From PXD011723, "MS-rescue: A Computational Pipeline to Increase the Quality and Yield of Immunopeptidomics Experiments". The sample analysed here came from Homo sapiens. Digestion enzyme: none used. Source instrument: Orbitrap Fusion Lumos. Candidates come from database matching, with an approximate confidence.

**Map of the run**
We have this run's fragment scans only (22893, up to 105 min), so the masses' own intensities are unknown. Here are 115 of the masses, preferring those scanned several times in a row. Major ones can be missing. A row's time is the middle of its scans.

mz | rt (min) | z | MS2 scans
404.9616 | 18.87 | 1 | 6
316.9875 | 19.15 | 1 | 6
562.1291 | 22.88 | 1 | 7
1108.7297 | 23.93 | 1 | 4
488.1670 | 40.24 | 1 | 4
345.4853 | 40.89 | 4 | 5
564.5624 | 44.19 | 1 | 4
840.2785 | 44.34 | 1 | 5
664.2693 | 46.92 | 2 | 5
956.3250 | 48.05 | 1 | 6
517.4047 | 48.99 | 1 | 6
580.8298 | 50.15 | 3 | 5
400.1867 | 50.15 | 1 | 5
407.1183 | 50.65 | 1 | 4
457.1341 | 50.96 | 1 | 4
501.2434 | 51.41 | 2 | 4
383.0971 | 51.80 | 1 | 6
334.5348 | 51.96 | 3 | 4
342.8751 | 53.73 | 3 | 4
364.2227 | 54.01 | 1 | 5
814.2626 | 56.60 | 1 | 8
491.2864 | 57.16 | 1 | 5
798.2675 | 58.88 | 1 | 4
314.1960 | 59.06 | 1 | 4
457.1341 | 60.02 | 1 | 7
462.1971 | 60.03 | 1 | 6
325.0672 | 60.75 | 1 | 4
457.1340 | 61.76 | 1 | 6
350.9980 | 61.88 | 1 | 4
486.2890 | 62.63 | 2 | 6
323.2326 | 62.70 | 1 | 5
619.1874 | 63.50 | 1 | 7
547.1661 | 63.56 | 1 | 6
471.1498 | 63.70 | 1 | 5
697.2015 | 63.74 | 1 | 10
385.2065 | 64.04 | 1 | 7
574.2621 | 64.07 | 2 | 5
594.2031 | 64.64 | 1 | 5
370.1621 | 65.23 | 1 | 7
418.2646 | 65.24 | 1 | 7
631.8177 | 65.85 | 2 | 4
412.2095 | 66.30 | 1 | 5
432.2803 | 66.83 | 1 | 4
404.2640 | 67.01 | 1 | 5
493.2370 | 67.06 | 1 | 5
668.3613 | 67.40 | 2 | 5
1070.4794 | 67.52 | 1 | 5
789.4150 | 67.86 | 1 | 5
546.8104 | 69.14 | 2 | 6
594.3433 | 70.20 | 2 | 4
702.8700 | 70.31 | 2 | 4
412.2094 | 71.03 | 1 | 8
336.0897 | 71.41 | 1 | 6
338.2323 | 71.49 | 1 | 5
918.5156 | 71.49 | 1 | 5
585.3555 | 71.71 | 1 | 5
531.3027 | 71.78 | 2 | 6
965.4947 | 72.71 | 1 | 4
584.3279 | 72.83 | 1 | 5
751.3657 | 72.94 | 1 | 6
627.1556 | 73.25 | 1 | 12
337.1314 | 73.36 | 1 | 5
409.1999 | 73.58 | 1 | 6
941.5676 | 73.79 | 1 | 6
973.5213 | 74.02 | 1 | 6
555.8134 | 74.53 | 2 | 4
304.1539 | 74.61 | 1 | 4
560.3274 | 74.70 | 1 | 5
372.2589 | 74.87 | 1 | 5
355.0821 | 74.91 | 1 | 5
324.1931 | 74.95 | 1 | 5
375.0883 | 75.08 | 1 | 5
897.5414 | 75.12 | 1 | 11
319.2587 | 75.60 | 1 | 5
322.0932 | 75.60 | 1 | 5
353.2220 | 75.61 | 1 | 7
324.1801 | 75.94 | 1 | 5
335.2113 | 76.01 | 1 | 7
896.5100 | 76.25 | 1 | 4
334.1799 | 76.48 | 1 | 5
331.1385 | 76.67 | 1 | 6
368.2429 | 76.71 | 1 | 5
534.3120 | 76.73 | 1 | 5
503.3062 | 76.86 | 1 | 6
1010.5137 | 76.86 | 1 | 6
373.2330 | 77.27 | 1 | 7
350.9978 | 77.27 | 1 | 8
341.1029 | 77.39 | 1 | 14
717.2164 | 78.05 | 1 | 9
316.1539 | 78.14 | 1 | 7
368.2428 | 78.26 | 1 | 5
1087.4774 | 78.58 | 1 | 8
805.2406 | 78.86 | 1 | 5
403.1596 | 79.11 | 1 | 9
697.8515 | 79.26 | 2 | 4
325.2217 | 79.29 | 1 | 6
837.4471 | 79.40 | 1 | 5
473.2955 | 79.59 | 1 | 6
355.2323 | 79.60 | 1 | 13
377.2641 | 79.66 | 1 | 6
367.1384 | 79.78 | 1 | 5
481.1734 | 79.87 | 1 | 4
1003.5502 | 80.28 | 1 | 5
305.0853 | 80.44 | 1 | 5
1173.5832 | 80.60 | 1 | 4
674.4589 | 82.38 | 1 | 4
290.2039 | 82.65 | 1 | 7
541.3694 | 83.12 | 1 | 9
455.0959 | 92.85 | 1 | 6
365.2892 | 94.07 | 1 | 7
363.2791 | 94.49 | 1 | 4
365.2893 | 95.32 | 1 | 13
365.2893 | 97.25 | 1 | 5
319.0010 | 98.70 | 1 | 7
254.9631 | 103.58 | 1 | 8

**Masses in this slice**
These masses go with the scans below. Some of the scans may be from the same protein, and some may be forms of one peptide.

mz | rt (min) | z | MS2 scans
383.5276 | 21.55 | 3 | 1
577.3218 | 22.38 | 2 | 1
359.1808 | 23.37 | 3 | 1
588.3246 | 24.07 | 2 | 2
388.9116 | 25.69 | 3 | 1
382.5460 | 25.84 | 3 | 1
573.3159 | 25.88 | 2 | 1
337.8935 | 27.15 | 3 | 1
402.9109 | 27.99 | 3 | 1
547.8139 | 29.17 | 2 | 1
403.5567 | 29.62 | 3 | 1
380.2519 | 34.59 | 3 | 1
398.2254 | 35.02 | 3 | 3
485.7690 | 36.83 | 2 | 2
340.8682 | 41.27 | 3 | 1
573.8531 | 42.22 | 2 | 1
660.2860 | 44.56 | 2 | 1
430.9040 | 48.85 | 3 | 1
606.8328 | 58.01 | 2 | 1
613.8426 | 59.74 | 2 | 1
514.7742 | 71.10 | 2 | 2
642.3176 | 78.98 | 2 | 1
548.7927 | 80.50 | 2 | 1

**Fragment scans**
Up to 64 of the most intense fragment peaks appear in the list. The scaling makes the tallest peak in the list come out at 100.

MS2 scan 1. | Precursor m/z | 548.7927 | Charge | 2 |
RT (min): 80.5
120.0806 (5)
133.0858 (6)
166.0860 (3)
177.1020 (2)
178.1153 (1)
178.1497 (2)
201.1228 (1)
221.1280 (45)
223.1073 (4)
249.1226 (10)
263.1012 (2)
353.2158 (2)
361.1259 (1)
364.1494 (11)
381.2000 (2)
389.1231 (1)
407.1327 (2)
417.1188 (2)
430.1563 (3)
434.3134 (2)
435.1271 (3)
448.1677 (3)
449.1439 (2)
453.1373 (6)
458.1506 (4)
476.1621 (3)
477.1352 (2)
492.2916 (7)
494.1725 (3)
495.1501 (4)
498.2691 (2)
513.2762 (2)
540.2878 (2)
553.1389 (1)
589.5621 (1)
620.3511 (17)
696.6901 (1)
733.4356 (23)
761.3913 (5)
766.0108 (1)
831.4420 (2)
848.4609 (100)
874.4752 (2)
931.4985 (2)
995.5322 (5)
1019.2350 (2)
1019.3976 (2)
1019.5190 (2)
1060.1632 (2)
What each peak is: y1 +F at 166.09 | y2 +G at 223.11 | y4 +RI at 492.29 | y5 +Q at 620.35 | y6 +L at 733.44 | y7 +D at 848.46 | y8 +F at 995.53 | y8 2+ at 498.27 | b2 +TF at 249.12 | b3 +D at 364.15 | b6 +LQR at 761.39 | b6 2+ at 381.20 | b7 +I at 874.48 | b8 +G at 931.50 | y7-NH3 at 831.44 | a2 at 221.13 | int. FD at 263.10 | int. DLQR at 513.28 | imm. F at 120.08
First choice: TFDLQRIGF [near certain, 99%]

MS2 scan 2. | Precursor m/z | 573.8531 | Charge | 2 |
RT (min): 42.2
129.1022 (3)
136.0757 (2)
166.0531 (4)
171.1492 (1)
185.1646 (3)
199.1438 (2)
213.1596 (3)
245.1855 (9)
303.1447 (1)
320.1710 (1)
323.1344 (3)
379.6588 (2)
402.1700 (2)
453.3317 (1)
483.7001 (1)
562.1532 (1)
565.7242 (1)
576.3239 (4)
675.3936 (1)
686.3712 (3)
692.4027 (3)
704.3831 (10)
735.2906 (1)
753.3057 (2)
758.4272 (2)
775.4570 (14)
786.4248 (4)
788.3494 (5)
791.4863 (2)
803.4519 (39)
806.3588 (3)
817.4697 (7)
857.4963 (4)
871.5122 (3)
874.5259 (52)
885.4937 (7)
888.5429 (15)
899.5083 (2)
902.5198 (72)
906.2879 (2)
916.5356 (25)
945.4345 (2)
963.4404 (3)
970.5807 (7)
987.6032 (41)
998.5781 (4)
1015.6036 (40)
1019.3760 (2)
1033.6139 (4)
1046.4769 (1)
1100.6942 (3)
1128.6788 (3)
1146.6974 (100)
What each peak is: y2 +IL at 245.19 | b2 +YR at 320.17 | b4 +QK at 576.32 | b5 +Q at 704.38 | b6 +V at 803.45 | b7 +V at 902.52 | b8 +I at 1015.60 | b2-NH3 at 303.14 | b5-H2O at 686.37 | b6-NH3 at 786.42 | b7-NH3 at 885.49 | b8-NH3 at 998.58 | a6 at 775.46 | a7 at 874.53 | a8 at 987.60 | p at 1146.70 | imm. Y at 136.08
First choice: YRQKQVVIL [near certain, 99%]

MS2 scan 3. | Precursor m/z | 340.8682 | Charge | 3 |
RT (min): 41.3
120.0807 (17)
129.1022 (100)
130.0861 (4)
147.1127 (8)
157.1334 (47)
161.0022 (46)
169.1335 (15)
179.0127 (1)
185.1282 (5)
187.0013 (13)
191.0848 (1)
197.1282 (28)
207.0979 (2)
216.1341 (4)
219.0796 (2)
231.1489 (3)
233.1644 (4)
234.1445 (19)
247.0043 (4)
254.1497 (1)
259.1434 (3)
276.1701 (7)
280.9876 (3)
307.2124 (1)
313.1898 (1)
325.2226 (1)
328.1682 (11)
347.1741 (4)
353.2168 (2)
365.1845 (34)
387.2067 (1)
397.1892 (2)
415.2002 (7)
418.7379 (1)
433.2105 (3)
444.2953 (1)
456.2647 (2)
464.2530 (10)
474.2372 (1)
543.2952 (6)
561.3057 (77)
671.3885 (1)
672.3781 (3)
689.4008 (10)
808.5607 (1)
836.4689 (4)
What each peak is: y1 +K at 147.11 | y2 +S at 234.14 | y3 +M at 365.18 | y4 +V at 464.25 | y5 +P at 561.31 | y6 +K at 689.40 | y7 +F at 836.47 | y7 2+ at 418.74 | b2 +AI at 185.13 | y1-H2O at 129.10 | y1-NH3 at 130.09 | y2-H2O at 216.13 | y3-H2O at 347.17 | y5-H2O at 543.30 | y6-H2O at 671.39 | y6-NH3 at 672.38 | a2 at 157.13 | int. PV-CO at 169.13 | int. MS-CO at 191.08 | int. PV at 197.13 | int. MS at 219.08 | int. FK at 276.17 | int. KPV at 325.22 | int. PVM at 328.17 | int. PVMS at 415.20 | int. KPVM at 456.26 | imm. F at 120.08
First choice: AIFKPVMSK [near certain, 99%]

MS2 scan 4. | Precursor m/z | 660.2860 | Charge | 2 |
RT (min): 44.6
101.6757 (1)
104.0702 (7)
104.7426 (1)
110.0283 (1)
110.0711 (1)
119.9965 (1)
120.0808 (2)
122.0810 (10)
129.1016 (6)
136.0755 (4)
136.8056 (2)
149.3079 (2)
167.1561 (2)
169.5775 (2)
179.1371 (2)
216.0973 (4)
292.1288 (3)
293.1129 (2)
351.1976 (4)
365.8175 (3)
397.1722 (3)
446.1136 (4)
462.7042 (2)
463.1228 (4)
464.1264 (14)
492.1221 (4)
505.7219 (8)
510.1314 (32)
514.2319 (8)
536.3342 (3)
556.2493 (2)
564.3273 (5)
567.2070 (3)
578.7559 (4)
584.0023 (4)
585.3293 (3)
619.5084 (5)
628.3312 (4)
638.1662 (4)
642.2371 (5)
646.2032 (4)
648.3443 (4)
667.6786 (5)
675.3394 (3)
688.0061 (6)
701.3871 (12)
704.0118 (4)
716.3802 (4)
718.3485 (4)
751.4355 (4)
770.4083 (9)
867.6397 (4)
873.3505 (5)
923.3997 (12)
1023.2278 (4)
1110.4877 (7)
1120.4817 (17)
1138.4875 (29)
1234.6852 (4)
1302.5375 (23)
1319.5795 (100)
What each peak is: -
First choice: unknown

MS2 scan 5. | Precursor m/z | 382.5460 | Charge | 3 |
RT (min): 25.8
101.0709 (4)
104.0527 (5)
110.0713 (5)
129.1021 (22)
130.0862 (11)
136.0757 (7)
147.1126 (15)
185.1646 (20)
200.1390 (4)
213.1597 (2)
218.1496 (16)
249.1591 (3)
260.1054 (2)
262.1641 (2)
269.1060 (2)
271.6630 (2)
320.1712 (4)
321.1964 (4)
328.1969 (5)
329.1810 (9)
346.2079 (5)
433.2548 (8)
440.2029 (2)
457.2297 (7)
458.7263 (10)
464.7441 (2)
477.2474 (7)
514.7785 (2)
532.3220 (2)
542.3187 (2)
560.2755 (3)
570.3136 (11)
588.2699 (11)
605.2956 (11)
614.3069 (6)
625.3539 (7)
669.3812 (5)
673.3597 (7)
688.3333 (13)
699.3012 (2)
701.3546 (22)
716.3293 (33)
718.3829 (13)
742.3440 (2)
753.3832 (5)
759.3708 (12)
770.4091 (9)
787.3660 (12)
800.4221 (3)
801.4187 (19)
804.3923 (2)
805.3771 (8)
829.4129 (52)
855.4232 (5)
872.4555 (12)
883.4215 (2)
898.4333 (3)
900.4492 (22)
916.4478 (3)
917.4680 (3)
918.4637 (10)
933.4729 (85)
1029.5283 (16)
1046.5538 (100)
What each peak is: y1 +K at 147.11 | y2 +A at 218.15 | y3 +Q at 346.21 | y4 +M at 477.25 | y5 +H at 614.31 | y6 +R at 770.41 | y7 +Y at 933.47 | y8 +L at 1046.55 | b2 +VL at 213.16 | b4 +YR at 532.32 | b5 +H at 669.38 | b6 +M at 800.42 | b7 2+ +Q at 464.74 | y1-H2O at 129.10 | y1-NH3 at 130.09 | y2-H2O at 200.14 | y3-H2O at 328.20 | y3-NH3 at 329.18 | y6-NH3 at 753.38 | y7-NH3 at 916.45 | y7-NH3 2+ at 458.73 | y8-NH3 at 1029.53 | a2 at 185.16 | int. MQ at 260.11 | int. HM at 269.11 | int. YR at 320.17 | int. LYR at 433.25 | int. YRH at 457.23 | int. LYRH at 570.31 | int. YRHM at 588.27 | imm. Q at 101.07 | imm. M at 104.05 | imm. H at 110.07 | imm. Y at 136.08
First choice: VLYRHMQAK [near certain, 99%]

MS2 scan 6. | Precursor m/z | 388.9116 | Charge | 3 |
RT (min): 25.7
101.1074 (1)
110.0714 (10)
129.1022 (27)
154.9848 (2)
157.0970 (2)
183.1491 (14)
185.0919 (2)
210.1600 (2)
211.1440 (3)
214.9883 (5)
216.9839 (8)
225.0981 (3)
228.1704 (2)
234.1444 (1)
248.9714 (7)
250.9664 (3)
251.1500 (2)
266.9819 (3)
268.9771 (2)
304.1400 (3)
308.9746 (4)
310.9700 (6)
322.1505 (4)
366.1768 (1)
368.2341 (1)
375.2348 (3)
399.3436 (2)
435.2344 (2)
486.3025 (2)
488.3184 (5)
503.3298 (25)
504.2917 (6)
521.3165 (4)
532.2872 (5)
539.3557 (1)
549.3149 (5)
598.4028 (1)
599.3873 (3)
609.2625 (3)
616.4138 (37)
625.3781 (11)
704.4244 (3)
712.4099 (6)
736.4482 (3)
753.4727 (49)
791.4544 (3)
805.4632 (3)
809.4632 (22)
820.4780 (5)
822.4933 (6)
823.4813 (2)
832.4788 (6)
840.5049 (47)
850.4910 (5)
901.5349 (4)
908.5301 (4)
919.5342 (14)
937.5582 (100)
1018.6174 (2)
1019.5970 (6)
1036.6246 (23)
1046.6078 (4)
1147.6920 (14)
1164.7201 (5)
What each peak is: y2 +SK at 234.14 | y4 +LR at 503.33 | y5 +L at 616.41 | y6 +H at 753.47 | y7 +S at 840.50 | y8 +P at 937.56 | y9 +V at 1036.62 | b2 +KV at 228.17 | b5 +PSH at 549.31 | b9 at 1018.62 | y1-H2O at 129.10 | y4-NH3 at 486.30 | y5-H2O at 598.40 | y5-NH3 at 599.39 | y6-NH3 at 736.45 | y6-H2O 2+ at 368.23 | y7-H2O at 822.49 | y7-NH3 at 823.48 | y9-NH3 at 1019.60 | b2-H2O at 210.16 | b2-NH3 at 211.14 | b5-NH3 at 532.29 | a1 at 101.11 | a5 at 521.32 | p at 1164.72 | int. PS-CO at 157.10 | int. PS at 185.09 | int. SH at 225.10 | int. HL at 251.15 | int. PSH-H2O at 304.14 | int. PSH at 322.15 | int. PSHL at 435.23 | int. PSHLLR at 704.42 | imm. H at 110.07
First choice: KVPSHLLRSK [near certain, 99%]

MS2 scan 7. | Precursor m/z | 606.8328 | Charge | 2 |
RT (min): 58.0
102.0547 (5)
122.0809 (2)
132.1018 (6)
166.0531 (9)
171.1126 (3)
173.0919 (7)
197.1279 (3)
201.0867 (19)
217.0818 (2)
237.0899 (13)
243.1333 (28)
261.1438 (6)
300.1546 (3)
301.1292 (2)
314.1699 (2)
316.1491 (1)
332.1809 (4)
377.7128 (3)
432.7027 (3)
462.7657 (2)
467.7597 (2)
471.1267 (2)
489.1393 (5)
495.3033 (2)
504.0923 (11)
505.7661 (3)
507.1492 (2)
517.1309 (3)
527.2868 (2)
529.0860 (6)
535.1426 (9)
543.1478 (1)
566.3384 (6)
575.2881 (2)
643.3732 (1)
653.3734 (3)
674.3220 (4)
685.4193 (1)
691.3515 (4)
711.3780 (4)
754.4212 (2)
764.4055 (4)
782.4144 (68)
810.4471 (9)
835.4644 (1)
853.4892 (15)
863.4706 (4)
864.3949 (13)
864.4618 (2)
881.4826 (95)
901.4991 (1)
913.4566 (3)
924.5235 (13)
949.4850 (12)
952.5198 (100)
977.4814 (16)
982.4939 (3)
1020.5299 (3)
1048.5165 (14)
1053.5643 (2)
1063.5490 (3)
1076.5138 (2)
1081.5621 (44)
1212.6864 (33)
What each peak is: y1 +L at 132.10 | y2 +E at 261.14 | y3 +A at 332.18 | b5 at 566.34 | b6 +S at 653.37 | b7 +E at 782.41 | b8 +V at 881.48 | b9 +A at 952.52 | b10 +E at 1081.56 | y2-H2O at 243.13 | y3-H2O at 314.17 | b7-H2O at 764.41 | b8-H2O at 863.47 | b8-NH3 at 864.46 | b9-H2O 2+ at 467.76 | b10-H2O at 1063.55 | a7 at 754.42 | a8 at 853.49 | a9 at 924.52 | a10 at 1053.56 | int. VA at 171.11 | int. AE-CO at 173.09 | int. AE at 201.09 | int. SE at 217.08 | int. EVA at 300.15 | int. SEV at 316.15 | int. PRLQ at 495.30 | int. PRLQSE at 711.38 | imm. E at 102.05
First choice: APRLQSEVAEL [near certain, 99%]

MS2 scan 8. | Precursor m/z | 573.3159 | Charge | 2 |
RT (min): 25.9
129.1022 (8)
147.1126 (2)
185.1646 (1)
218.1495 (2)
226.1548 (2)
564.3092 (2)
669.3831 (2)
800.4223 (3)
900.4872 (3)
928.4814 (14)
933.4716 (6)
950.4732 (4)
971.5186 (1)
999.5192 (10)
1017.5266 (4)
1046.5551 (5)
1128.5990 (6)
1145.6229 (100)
Same neutral mass as scan 5, at another charge and at about the same time. Recurring here: scan 5's b5, b6, y1, y2, y7 and y8.
What each peak is: y1 +K at 147.11 | y2 +A at 218.15 | y7 at 933.47 | y8 +L at 1046.56 | b5 at 669.38 | b6 +M at 800.42 | b7 +Q at 928.48 | b8 +A at 999.52 | y1-H2O at 129.10 | a2 at 185.16 | a7 at 900.49 | a8 at 971.52 | p-H2O 2+ at 564.31 | p at 1145.62
First choice: VLYRHMQAK [near certain, 99%]

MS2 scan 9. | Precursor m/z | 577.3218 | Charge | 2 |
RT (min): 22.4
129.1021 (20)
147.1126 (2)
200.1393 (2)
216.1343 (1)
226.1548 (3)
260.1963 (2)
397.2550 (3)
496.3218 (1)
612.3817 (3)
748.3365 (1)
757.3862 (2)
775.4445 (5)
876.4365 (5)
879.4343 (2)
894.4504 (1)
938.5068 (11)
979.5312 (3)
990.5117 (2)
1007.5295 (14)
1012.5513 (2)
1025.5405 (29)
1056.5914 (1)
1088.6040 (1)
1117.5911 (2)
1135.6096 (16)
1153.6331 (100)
What each peak is: y1 +K at 147.11 | y2 +L at 260.20 | y3 +H at 397.26 | y5 +SK at 612.38 | y6 +Y at 775.44 | y7 +Y at 938.51 | y8 +S at 1025.54 | b2 +KS at 216.13 | b6 at 757.39 | b7 +H at 894.45 | b8 +L at 1007.53 | y1-H2O at 129.10 | b7-H2O at 876.44 | b8-NH3 at 990.51 | a8 at 979.53 | p at 1153.63
First choice: KSYYSKHLK [near certain, 99%]

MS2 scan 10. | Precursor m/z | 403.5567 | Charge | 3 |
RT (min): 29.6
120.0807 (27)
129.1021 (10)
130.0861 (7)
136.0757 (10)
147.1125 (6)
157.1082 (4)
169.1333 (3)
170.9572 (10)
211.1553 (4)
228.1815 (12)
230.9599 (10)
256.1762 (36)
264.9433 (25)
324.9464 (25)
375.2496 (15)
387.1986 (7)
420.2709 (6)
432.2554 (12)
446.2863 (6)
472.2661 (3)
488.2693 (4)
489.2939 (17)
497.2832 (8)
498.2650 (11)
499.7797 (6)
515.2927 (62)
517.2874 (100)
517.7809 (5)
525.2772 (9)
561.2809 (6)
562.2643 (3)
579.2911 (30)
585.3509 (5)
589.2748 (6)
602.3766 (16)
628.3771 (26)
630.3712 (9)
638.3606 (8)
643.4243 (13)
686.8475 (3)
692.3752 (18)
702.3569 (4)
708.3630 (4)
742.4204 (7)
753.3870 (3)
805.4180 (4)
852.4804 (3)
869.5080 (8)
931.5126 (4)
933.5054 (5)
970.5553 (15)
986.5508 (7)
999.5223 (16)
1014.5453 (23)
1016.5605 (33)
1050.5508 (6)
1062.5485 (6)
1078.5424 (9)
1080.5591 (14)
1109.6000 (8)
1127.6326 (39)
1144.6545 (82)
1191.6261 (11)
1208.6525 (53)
What each peak is: y1 +K at 147.11 | y3 +RE at 432.26 | y4 +M[+15.9949] at 579.29 | y5 +I at 692.38 | b2 +RV at 256.18 | b4 +FN at 517.29 | b5 +I at 630.37 | b7 +M[+15.9949]R at 933.51 | b8 +E at 1062.55 | y1-H2O at 129.10 | y1-NH3 at 130.09 | y4-CH4SO at 515.29 | y4-H2O at 561.28 | y4-NH3 at 562.26 | y5-CH4SO at 628.38 | y6-CH4SO at 742.42 | y8-H2O 2+ at 517.78 | b2-NH3 2+ at 120.08 | b7-CH4SO at 869.51 | a2 at 228.18 | a3 at 375.25 | a4 at 489.29 | a5 at 602.38 | p at 1208.65
First choice: RVFNIM[+15.9949]REK [near certain, 99%]

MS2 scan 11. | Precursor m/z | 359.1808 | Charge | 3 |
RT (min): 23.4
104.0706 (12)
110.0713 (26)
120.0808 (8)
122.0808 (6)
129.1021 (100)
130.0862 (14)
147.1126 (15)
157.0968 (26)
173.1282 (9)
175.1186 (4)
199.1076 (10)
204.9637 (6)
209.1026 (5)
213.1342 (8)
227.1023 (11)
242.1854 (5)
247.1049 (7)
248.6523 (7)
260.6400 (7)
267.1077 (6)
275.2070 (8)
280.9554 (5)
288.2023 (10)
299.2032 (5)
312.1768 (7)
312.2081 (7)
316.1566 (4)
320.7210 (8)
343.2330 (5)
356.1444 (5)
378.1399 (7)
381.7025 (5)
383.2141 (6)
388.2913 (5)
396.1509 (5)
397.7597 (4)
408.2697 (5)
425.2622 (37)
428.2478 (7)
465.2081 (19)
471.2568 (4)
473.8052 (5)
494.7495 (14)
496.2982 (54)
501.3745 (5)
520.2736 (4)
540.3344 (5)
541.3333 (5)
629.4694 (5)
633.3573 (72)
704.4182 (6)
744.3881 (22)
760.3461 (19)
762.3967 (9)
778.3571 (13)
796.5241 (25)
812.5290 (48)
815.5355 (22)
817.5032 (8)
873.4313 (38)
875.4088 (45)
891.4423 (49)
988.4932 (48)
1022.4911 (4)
What each peak is: y2 +RL at 288.20 | y3 +H at 425.26 | y3 2+ at 213.13 | y4 +A at 496.30 | y4 2+ at 248.65 | y5 +H at 633.36 | y6 +E at 762.40 | y6 2+ at 381.70 | y7 +E at 891.44 | y8 +P at 988.49 | y8 2+ at 494.75 | y6-H2O at 744.39 | y7-H2O at 873.43 | a2 at 157.10 | int. PE-CO at 199.11 | int. HA at 209.10 | int. PE at 227.10 | int. EH at 267.11 | int. PEE at 356.14 | int. EEH-H2O at 378.14 | int. EEH at 396.15 | imm. H at 110.07
First choice: SPEEHAHRL [near certain, 99%]

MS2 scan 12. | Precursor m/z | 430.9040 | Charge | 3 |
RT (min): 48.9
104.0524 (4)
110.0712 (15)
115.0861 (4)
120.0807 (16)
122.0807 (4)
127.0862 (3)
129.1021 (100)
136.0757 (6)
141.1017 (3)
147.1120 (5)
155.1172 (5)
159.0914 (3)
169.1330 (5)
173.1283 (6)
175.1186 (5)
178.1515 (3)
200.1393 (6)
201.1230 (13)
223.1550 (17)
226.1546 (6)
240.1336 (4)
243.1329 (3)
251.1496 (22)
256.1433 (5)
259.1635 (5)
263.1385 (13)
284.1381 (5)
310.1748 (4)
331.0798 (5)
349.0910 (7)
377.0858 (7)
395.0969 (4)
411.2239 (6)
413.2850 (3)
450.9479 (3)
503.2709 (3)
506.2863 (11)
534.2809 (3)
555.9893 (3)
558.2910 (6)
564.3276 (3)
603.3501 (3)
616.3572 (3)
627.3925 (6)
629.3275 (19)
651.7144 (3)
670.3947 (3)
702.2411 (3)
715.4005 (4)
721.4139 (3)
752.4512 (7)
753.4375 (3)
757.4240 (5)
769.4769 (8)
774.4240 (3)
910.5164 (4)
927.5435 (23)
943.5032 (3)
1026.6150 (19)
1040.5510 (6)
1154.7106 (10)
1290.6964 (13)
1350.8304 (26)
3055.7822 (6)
What each peak is: y1 +K at 147.11 | y2 +Y at 310.17 | y3 +T at 411.22 | y4 +F at 558.29 | y5 +A at 629.33 | y6 +K at 757.42 | y7 +W at 943.50 | y8 +P at 1040.55 | b2 +HL at 251.15 | b4 +PW at 534.28 | y1-H2O at 129.10 | b6-H2O at 715.40 | a2 at 223.16 | a4 at 506.29 | p at 1290.70 | imm. H at 110.07 | imm. F at 120.08 | imm. Y at 136.08 | imm. W at 159.09
First choice: HLPWKAFTYK [near certain, 99%]

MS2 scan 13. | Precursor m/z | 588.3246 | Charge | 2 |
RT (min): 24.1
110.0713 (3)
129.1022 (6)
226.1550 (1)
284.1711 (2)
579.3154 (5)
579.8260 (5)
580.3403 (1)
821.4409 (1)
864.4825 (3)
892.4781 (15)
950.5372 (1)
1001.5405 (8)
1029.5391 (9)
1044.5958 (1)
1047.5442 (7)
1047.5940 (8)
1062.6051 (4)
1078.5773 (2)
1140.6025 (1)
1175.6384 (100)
What each peak is: y2 +HK at 284.17 | b7 at 821.44 | b8 +A at 892.48 | b9 +H at 1029.54 | y1-H2O at 129.10 | a8 at 864.48 | a9 at 1001.54 | p-H2O 2+ at 579.32 | p at 1175.64 | imm. H at 110.07
First choice: HIRGPPYAHK [very likely, 90%]

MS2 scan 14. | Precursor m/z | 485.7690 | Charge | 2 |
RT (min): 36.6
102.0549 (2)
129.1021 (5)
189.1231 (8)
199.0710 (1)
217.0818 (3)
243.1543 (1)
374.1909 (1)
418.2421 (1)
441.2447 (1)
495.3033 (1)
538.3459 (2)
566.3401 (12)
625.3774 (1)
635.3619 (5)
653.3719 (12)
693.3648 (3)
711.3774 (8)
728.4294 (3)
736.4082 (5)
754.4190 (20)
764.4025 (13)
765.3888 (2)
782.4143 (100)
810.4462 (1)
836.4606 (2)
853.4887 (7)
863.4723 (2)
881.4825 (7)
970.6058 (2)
Against scan 7, this peptide measures about 242.13 Da lighter. The peaks in common include scan 7's b5, b6, b7 and b8.
What each peak is: y2 +VA at 189.12 | b5 at 566.34 | b6 +S at 653.37 | b7 +E at 782.41 | b8 +V at 881.48 | b8 2+ at 441.24 | b6-H2O at 635.36 | b7-H2O at 764.40 | b7-NH3 at 765.39 | b8-H2O at 863.47 | a5 at 538.35 | a6 at 625.38 | a7 at 754.42 | a8 at 853.49 | int. SE-H2O at 199.07 | int. SE at 217.08 | int. PRLQ at 495.30 | int. PRLQSE at 711.38 | imm. E at 102.05
First choice: APRLQSEVA [near certain, 99%]

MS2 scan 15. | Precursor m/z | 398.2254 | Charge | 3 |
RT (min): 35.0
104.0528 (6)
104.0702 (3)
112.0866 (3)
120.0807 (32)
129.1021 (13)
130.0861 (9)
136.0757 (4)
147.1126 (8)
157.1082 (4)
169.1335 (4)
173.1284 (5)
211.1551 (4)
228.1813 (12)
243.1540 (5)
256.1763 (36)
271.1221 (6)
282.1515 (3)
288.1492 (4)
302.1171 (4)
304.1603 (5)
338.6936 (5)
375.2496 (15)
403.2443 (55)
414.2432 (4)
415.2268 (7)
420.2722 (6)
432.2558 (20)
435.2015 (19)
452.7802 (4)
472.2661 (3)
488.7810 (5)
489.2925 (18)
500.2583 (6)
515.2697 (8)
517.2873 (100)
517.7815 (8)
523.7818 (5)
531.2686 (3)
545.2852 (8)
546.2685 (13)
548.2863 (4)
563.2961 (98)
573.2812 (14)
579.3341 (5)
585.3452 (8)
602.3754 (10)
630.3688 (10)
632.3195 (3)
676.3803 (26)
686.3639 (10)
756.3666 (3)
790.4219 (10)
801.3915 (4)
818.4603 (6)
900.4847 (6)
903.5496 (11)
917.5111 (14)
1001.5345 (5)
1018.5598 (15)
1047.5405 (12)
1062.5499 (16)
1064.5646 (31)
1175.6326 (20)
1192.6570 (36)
Relative to scan 10, the neutral mass is about 15.99 Da lighter. Shared peaks include that scan's b2, b4, b5, y1 and y3. Shifted by that mass: scan 10's b7 to 917.51, y4 to 563.30, y5 to 676.38.
What each peak is: y1 +K at 147.11 | y3 +RE at 432.26 | y4 +M at 563.30 | y4 2+ at 282.15 | y5 +I at 676.38 | y5 2+ at 338.69 | y6 +N at 790.42 | b2 +RV at 256.18 | b3 +F at 403.24 | b4 +N at 517.29 | b5 +I at 630.37 | b7 +MR at 917.51 | b8 2+ +E at 523.78 | y1-H2O at 129.10 | y1-NH3 at 130.09 | y3-H2O at 414.24 | y3-NH3 at 415.23 | y4-H2O at 545.29 | y4-NH3 at 546.27 | b2-NH3 2+ at 120.08 | b4-NH3 at 500.26 | b7-NH3 at 900.48 | b8-NH3 2+ at 515.27 | a2 at 228.18 | a3 at 375.25 | a4 at 489.29 | a5 at 602.38 | p at 1192.66 | int. MR at 288.15 | imm. M at 104.05 | imm. R-NH3 at 112.09
First choice: RVFNIMREK [near certain, 99%]

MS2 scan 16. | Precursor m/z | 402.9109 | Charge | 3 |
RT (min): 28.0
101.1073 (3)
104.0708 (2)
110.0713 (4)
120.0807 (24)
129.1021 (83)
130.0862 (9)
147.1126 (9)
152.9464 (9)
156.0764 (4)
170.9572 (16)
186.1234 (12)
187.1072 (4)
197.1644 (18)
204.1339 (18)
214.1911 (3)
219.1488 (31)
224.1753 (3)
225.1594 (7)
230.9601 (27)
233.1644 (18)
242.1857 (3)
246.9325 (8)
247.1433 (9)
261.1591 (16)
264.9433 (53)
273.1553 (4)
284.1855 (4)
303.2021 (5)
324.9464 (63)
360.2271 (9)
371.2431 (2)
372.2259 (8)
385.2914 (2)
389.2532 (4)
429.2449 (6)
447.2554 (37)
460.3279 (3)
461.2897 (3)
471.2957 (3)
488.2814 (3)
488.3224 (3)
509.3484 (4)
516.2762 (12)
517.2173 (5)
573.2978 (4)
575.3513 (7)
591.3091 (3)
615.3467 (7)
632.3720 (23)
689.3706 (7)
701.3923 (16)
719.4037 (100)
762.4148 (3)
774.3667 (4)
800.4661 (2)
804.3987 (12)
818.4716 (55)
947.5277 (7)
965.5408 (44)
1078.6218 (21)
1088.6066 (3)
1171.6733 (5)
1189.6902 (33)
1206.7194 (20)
What each peak is: y1 +K at 147.11 | y2 +G at 204.13 | y3 +V at 303.20 | y4 +G at 360.23 | y5 +S at 447.26 | y8 +SGK at 719.40 | y9 +V at 818.47 | y10 +F at 965.54 | y11 +I at 1078.62 | b2 +KI at 242.19 | b3 +F at 389.25 | b4 +V at 488.32 | b5 +S at 575.35 | b6 +G at 632.37 | y1-H2O at 129.10 | y1-NH3 at 130.09 | y2-NH3 at 187.11 | y5-H2O at 429.24 | y8-H2O at 701.39 | y9-H2O at 800.47 | y10-H2O at 947.53 | b2-H2O at 224.18 | b2-NH3 at 225.16 | b3-H2O at 371.24 | b3-NH3 at 372.23 | b3-H2O 2+ at 186.12 | b4-NH3 at 471.30 | b6-NH3 at 615.35 | a1 at 101.11 | a2 at 214.19 | a4 at 460.33 | p at 1206.72 | int. FV-CO at 219.15 | int. IF-CO at 233.16 | int. FV at 247.14 | int. IF at 261.16 | int. SGK at 273.16 | imm. F at 120.08
First choice: KIFVSGKSGVGK [near certain, 99%]

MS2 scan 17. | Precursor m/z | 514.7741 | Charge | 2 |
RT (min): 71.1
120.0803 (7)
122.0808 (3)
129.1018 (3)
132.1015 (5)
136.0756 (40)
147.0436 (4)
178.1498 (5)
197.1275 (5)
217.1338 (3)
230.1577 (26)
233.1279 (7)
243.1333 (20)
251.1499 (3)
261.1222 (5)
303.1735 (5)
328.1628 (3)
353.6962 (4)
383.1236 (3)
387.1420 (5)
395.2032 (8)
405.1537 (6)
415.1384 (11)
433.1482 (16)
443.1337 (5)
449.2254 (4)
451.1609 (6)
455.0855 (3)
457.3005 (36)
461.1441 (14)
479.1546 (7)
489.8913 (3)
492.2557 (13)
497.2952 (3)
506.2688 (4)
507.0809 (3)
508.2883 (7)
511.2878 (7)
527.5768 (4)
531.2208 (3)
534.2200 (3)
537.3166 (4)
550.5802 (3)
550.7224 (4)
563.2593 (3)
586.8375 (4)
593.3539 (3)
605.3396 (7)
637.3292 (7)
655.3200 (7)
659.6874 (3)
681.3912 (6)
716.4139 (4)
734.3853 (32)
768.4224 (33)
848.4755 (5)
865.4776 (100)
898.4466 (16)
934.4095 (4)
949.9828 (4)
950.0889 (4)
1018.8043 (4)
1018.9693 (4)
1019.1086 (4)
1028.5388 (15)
What each peak is: y1 +L at 132.10 | y4 +HLE at 511.29 | y6 +GI at 681.39 | y7 +S at 768.42 | y8 +P at 865.48 | b2 +YP at 261.12 | b6 at 655.32 | b6 2+ at 328.16 | b8 2+ +LE at 449.23 | y2-H2O at 243.13 | a2 at 233.13 | p at 1028.54 | int. IH at 251.15 | int. SGIH at 395.20 | int. PSGIH at 492.26 | int. PSGIHL at 605.34 | imm. Y at 136.08
First choice: YPSGIHLEL [near certain, 99%]

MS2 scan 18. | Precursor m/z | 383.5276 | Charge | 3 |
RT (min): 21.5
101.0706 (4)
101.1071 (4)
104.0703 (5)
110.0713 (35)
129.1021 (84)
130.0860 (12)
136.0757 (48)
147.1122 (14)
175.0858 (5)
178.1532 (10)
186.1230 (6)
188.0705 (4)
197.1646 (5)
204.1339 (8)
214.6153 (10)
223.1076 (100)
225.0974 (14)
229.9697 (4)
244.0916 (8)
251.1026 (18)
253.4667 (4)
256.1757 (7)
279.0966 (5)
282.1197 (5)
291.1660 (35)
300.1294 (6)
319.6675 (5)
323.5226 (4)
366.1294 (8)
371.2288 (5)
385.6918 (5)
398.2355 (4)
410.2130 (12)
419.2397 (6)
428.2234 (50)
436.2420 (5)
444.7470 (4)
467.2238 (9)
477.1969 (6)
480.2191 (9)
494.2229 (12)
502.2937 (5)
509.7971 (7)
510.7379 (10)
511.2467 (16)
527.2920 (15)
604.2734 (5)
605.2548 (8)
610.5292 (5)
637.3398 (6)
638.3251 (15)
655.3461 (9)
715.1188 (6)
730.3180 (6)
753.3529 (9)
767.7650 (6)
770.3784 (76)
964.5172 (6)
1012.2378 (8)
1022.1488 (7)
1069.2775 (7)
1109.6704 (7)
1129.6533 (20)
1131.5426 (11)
What each peak is: y1 +K at 147.11 | y2 +G at 204.13 | y3 +S at 291.17 | y4 +H at 428.22 | y4 2+ at 214.62 | y5 +V at 527.29 | y6 +Q at 655.35 | y7 +D at 770.38 | y7 2+ at 385.69 | y8 2+ +Y at 467.22 | y9 2+ +S at 510.74 | b4 at 494.22 | y1-H2O at 129.10 | y1-NH3 at 130.09 | y2-H2O at 186.12 | y4-H2O at 410.21 | y6-H2O at 637.34 | y6-NH3 at 638.33 | y6-NH3 2+ at 319.67 | y7-NH3 at 753.35 | b4-NH3 at 477.20 | b5-H2O at 604.27 | b5-NH3 at 605.25 | a1 at 101.11 | int. SY-CO at 223.11 | int. HS at 225.10 | int. DQ at 244.09 | int. SY at 251.10 | int. YD at 279.10 | int. HSG at 282.12 | int. SYD at 366.13 | int. DQVH at 480.22 | imm. Q at 101.07 | imm. H at 110.07 | imm. Y at 136.08
First choice: KSYDQVHSGK [near certain, 99%]

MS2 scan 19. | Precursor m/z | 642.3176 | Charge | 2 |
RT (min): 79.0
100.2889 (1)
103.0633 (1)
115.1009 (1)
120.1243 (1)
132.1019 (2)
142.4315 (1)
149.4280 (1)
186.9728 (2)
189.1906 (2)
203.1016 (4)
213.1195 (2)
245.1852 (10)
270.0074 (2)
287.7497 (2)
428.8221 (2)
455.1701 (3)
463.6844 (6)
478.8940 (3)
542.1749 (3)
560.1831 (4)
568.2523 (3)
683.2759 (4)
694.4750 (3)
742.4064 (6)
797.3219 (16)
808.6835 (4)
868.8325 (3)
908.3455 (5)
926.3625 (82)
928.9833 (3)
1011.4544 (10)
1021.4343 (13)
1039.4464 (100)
What each peak is: y1 +L at 132.10 | y2 +I at 245.19 | b5 at 568.25 | b6 +D at 683.28 | b7 +N at 797.32 | b8 +E at 926.36 | b8 2+ at 463.68 | b9 +L at 1039.45 | b8-H2O at 908.35 | b8-NH3 2+ at 455.17 | b9-H2O at 1021.43 | a9 at 1011.45
First choice: HPDAFDNELIL [near certain, 99%]

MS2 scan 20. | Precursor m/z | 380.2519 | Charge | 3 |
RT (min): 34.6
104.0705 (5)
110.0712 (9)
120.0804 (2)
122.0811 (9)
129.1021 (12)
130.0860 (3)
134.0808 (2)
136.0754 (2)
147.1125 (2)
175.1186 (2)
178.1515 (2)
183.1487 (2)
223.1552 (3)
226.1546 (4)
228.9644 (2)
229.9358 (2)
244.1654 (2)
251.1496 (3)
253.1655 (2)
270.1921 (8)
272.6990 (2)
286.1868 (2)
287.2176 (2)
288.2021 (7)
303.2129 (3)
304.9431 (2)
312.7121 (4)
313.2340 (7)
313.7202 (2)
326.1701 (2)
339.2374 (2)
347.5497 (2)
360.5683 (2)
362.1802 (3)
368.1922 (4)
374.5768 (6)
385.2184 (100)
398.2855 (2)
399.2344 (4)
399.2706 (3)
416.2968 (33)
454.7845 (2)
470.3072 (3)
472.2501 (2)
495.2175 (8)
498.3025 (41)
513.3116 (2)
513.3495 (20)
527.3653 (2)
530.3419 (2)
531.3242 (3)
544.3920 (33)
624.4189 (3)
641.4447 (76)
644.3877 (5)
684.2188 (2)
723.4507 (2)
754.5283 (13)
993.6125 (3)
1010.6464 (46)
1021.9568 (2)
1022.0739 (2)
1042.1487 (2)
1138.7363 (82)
What each peak is: y1 +K at 147.11 | y2 +R at 303.21 | y3 +I at 416.30 | y4 +K at 544.39 | y4 2+ at 272.70 | y5 +P at 641.44 | y6 +L at 754.53 | b2 +RL at 270.19 | b3 +D at 385.22 | b4 +L at 498.30 | b6 +PK at 723.45 | y1-H2O at 129.10 | y1-NH3 at 130.09 | y2-NH3 at 286.19 | y3-H2O at 398.29 | y3-NH3 at 399.27 | y4-NH3 at 527.37 | y5-NH3 at 624.42 | y5-NH3 2+ at 312.71 | b2-NH3 at 253.17 | b3-NH3 at 368.19 | a4 at 470.31 | p-NH3 3+ at 374.58 | p at 1138.74 | int. PK at 226.15 | int. DLP at 326.17 | int. LPK at 339.24
First choice: RLDLPKIRK [near certain, 99%]

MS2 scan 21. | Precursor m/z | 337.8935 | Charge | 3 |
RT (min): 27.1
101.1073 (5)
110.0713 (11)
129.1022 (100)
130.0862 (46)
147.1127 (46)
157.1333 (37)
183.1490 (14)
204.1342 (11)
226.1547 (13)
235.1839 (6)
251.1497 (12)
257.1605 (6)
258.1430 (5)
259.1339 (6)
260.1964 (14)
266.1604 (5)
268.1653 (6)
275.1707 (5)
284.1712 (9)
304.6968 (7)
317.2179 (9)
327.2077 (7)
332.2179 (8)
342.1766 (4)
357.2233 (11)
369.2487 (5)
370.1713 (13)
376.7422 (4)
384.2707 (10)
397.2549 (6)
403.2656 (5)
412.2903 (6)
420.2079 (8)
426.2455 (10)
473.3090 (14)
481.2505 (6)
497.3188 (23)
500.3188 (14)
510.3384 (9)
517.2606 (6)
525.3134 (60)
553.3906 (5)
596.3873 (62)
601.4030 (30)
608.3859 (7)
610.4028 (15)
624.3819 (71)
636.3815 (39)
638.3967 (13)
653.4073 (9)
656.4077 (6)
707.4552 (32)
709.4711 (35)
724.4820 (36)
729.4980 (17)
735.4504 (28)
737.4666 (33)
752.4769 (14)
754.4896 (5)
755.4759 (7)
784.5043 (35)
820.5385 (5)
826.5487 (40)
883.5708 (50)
What each peak is: y1 +K at 147.11 | y2 +L at 260.20 | y7 at 784.50 | y8 +V at 883.57 | b6 at 653.41 | b6 2+ at 327.21 | b7 +V at 752.48 | b7 2+ at 376.74 | y1-H2O at 129.10 | y1-NH3 at 130.09 | y4-H2O at 412.29 | b6-NH3 at 636.38 | b7-NH3 at 735.45 | a1 at 101.11 | a7 at 724.48 | p-NH3 3+ at 332.22 | int. PAV at 268.17 | int. VTR at 357.22 | int. TRPA at 426.25
First choice: KVTRPAVLK [near certain, 99%]

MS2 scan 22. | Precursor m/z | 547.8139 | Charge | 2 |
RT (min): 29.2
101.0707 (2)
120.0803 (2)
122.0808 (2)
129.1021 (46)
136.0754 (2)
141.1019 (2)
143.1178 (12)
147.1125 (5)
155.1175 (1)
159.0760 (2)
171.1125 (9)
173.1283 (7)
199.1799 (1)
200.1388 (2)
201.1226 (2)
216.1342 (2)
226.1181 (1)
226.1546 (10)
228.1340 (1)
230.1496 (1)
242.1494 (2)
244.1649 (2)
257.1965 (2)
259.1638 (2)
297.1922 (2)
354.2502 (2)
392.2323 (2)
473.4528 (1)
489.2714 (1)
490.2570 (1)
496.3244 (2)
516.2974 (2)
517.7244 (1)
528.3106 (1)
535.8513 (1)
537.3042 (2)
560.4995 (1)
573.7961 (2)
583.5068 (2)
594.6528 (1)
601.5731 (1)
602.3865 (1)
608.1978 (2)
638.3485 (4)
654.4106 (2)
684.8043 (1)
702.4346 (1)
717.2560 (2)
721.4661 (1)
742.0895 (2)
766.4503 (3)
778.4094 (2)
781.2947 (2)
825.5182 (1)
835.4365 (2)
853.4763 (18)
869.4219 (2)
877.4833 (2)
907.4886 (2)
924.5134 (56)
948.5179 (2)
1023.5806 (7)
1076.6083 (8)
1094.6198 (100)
What each peak is: y1 +K at 147.11 | y4 +YNL at 537.30 | y5 +T at 638.35 | y6 +K at 766.45 | y7 +S at 853.48 | y8 +A at 924.51 | y9 +V at 1023.58 | b2 +AV at 171.11 | b3 +A at 242.15 | b8 at 835.44 | b9 +L at 948.52 | y1-H2O at 129.10 | y8-NH3 at 907.49 | a2 at 143.12 | p at 1094.62 | imm. Y at 136.08
First choice: AVASKTYNLK [near certain, 99%]

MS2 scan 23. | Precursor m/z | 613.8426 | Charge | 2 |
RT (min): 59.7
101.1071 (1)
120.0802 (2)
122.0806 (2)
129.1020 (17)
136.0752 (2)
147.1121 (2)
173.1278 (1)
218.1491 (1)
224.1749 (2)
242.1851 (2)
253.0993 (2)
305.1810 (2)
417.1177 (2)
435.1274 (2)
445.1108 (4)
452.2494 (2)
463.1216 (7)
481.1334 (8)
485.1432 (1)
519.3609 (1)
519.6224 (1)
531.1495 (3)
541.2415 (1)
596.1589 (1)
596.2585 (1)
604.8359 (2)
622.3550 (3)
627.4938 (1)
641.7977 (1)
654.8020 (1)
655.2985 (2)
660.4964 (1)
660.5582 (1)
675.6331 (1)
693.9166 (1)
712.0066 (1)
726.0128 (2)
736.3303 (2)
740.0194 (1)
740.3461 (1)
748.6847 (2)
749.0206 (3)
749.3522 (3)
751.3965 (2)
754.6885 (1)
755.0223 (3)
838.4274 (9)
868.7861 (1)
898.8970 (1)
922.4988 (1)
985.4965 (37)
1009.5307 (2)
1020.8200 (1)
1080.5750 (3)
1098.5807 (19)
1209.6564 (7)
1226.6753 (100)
What each peak is: y1 +K at 147.11 | y2 +A at 218.15 | y3 +S at 305.18 | y4 +F at 452.25 | y6 +GL at 622.36 | y7 +E at 751.40 | y8 +S at 838.43 | y9 +F at 985.50 | y10 +L at 1098.58 | b2 +KL at 242.19 | b8 at 922.50 | b9 +S at 1009.53 | b10 +A at 1080.58 | y1-H2O at 129.10 | b2-H2O at 224.17 | a1 at 101.11 | p-H2O 2+ at 604.84 | p at 1226.68 | imm. F at 120.08
First choice: KLFSEGLFSAK [near certain, 99%]

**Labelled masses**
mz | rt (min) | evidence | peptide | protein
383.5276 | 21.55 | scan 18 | KSYDQVHSGK | ACOX1
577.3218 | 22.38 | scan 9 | KSYYSKHLK | ZNF337
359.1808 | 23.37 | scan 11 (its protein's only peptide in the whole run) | SPEEHAHRL | CTSW (rests on one peptide)
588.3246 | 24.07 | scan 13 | HIRGPPYAHK | TUSC3 (or a close relative)
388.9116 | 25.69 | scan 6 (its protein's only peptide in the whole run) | KVPSHLLRSK | ADARB1 (rests on one peptide)
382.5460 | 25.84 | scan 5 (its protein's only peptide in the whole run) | VLYRHMQAK | SMARCA4 (rests on one peptide)
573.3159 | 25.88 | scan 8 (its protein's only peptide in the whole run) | VLYRHMQAK | SMARCA4 (rests on one peptide)
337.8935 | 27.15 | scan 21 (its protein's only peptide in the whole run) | KVTRPAVLK | ARHGEF2 (rests on one peptide)
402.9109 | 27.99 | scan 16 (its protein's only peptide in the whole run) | KIFVSGKSGVGK | CPLANE2 (rests on one peptide)
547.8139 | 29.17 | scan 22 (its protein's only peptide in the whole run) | AVASKTYNLK | HSD17B10 (rests on one peptide)
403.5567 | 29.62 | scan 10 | RVFNIM[+15.9949]REK | EIF2S2
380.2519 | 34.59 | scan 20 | RLDLPKIRK | CDKAL1
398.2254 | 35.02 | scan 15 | RVFNIMREK | EIF2S2
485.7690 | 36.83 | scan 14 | APRLQSEVA | IST1
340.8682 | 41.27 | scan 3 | AIFKPVMSK | HDAC1
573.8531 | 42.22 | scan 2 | YRQKQVVIL | UCK2
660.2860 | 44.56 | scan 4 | unknown | -
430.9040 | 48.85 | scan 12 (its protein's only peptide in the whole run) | HLPWKAFTYK | CLPTM1L (rests on one peptide)
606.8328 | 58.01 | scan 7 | APRLQSEVAEL | IST1
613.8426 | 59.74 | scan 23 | KLFSEGLFSAK | GAPVD1
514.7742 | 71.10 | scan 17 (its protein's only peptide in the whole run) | YPSGIHLEL | SLC26A2 (rests on one peptide)
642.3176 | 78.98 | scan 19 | HPDAFDNELIL | UCK2
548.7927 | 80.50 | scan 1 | TFDLQRIGF | TUSC3

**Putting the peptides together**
- Scans 1 and 13: 2 peptides of Dolichyl-diphosphooligosaccharide--protein glycosyltransferase subunit TUSC3 (TUSC3, Q13454). These scans cover residues 165-173 and 250-259 of its 348 residues. 1 of the peptides could also come from a close relative.
- Scans 2 and 19: 2 peptides of Uridine-cytidine kinase 2 (UCK2, Q9BZX2). These scans cover residues 51-59 and 85-95 of its 261 residues.
- Scans 7 and 14: 2 peptides of IST1 homolog (IST1, P53990). These scans cover residues 107-117 of its 364 residues.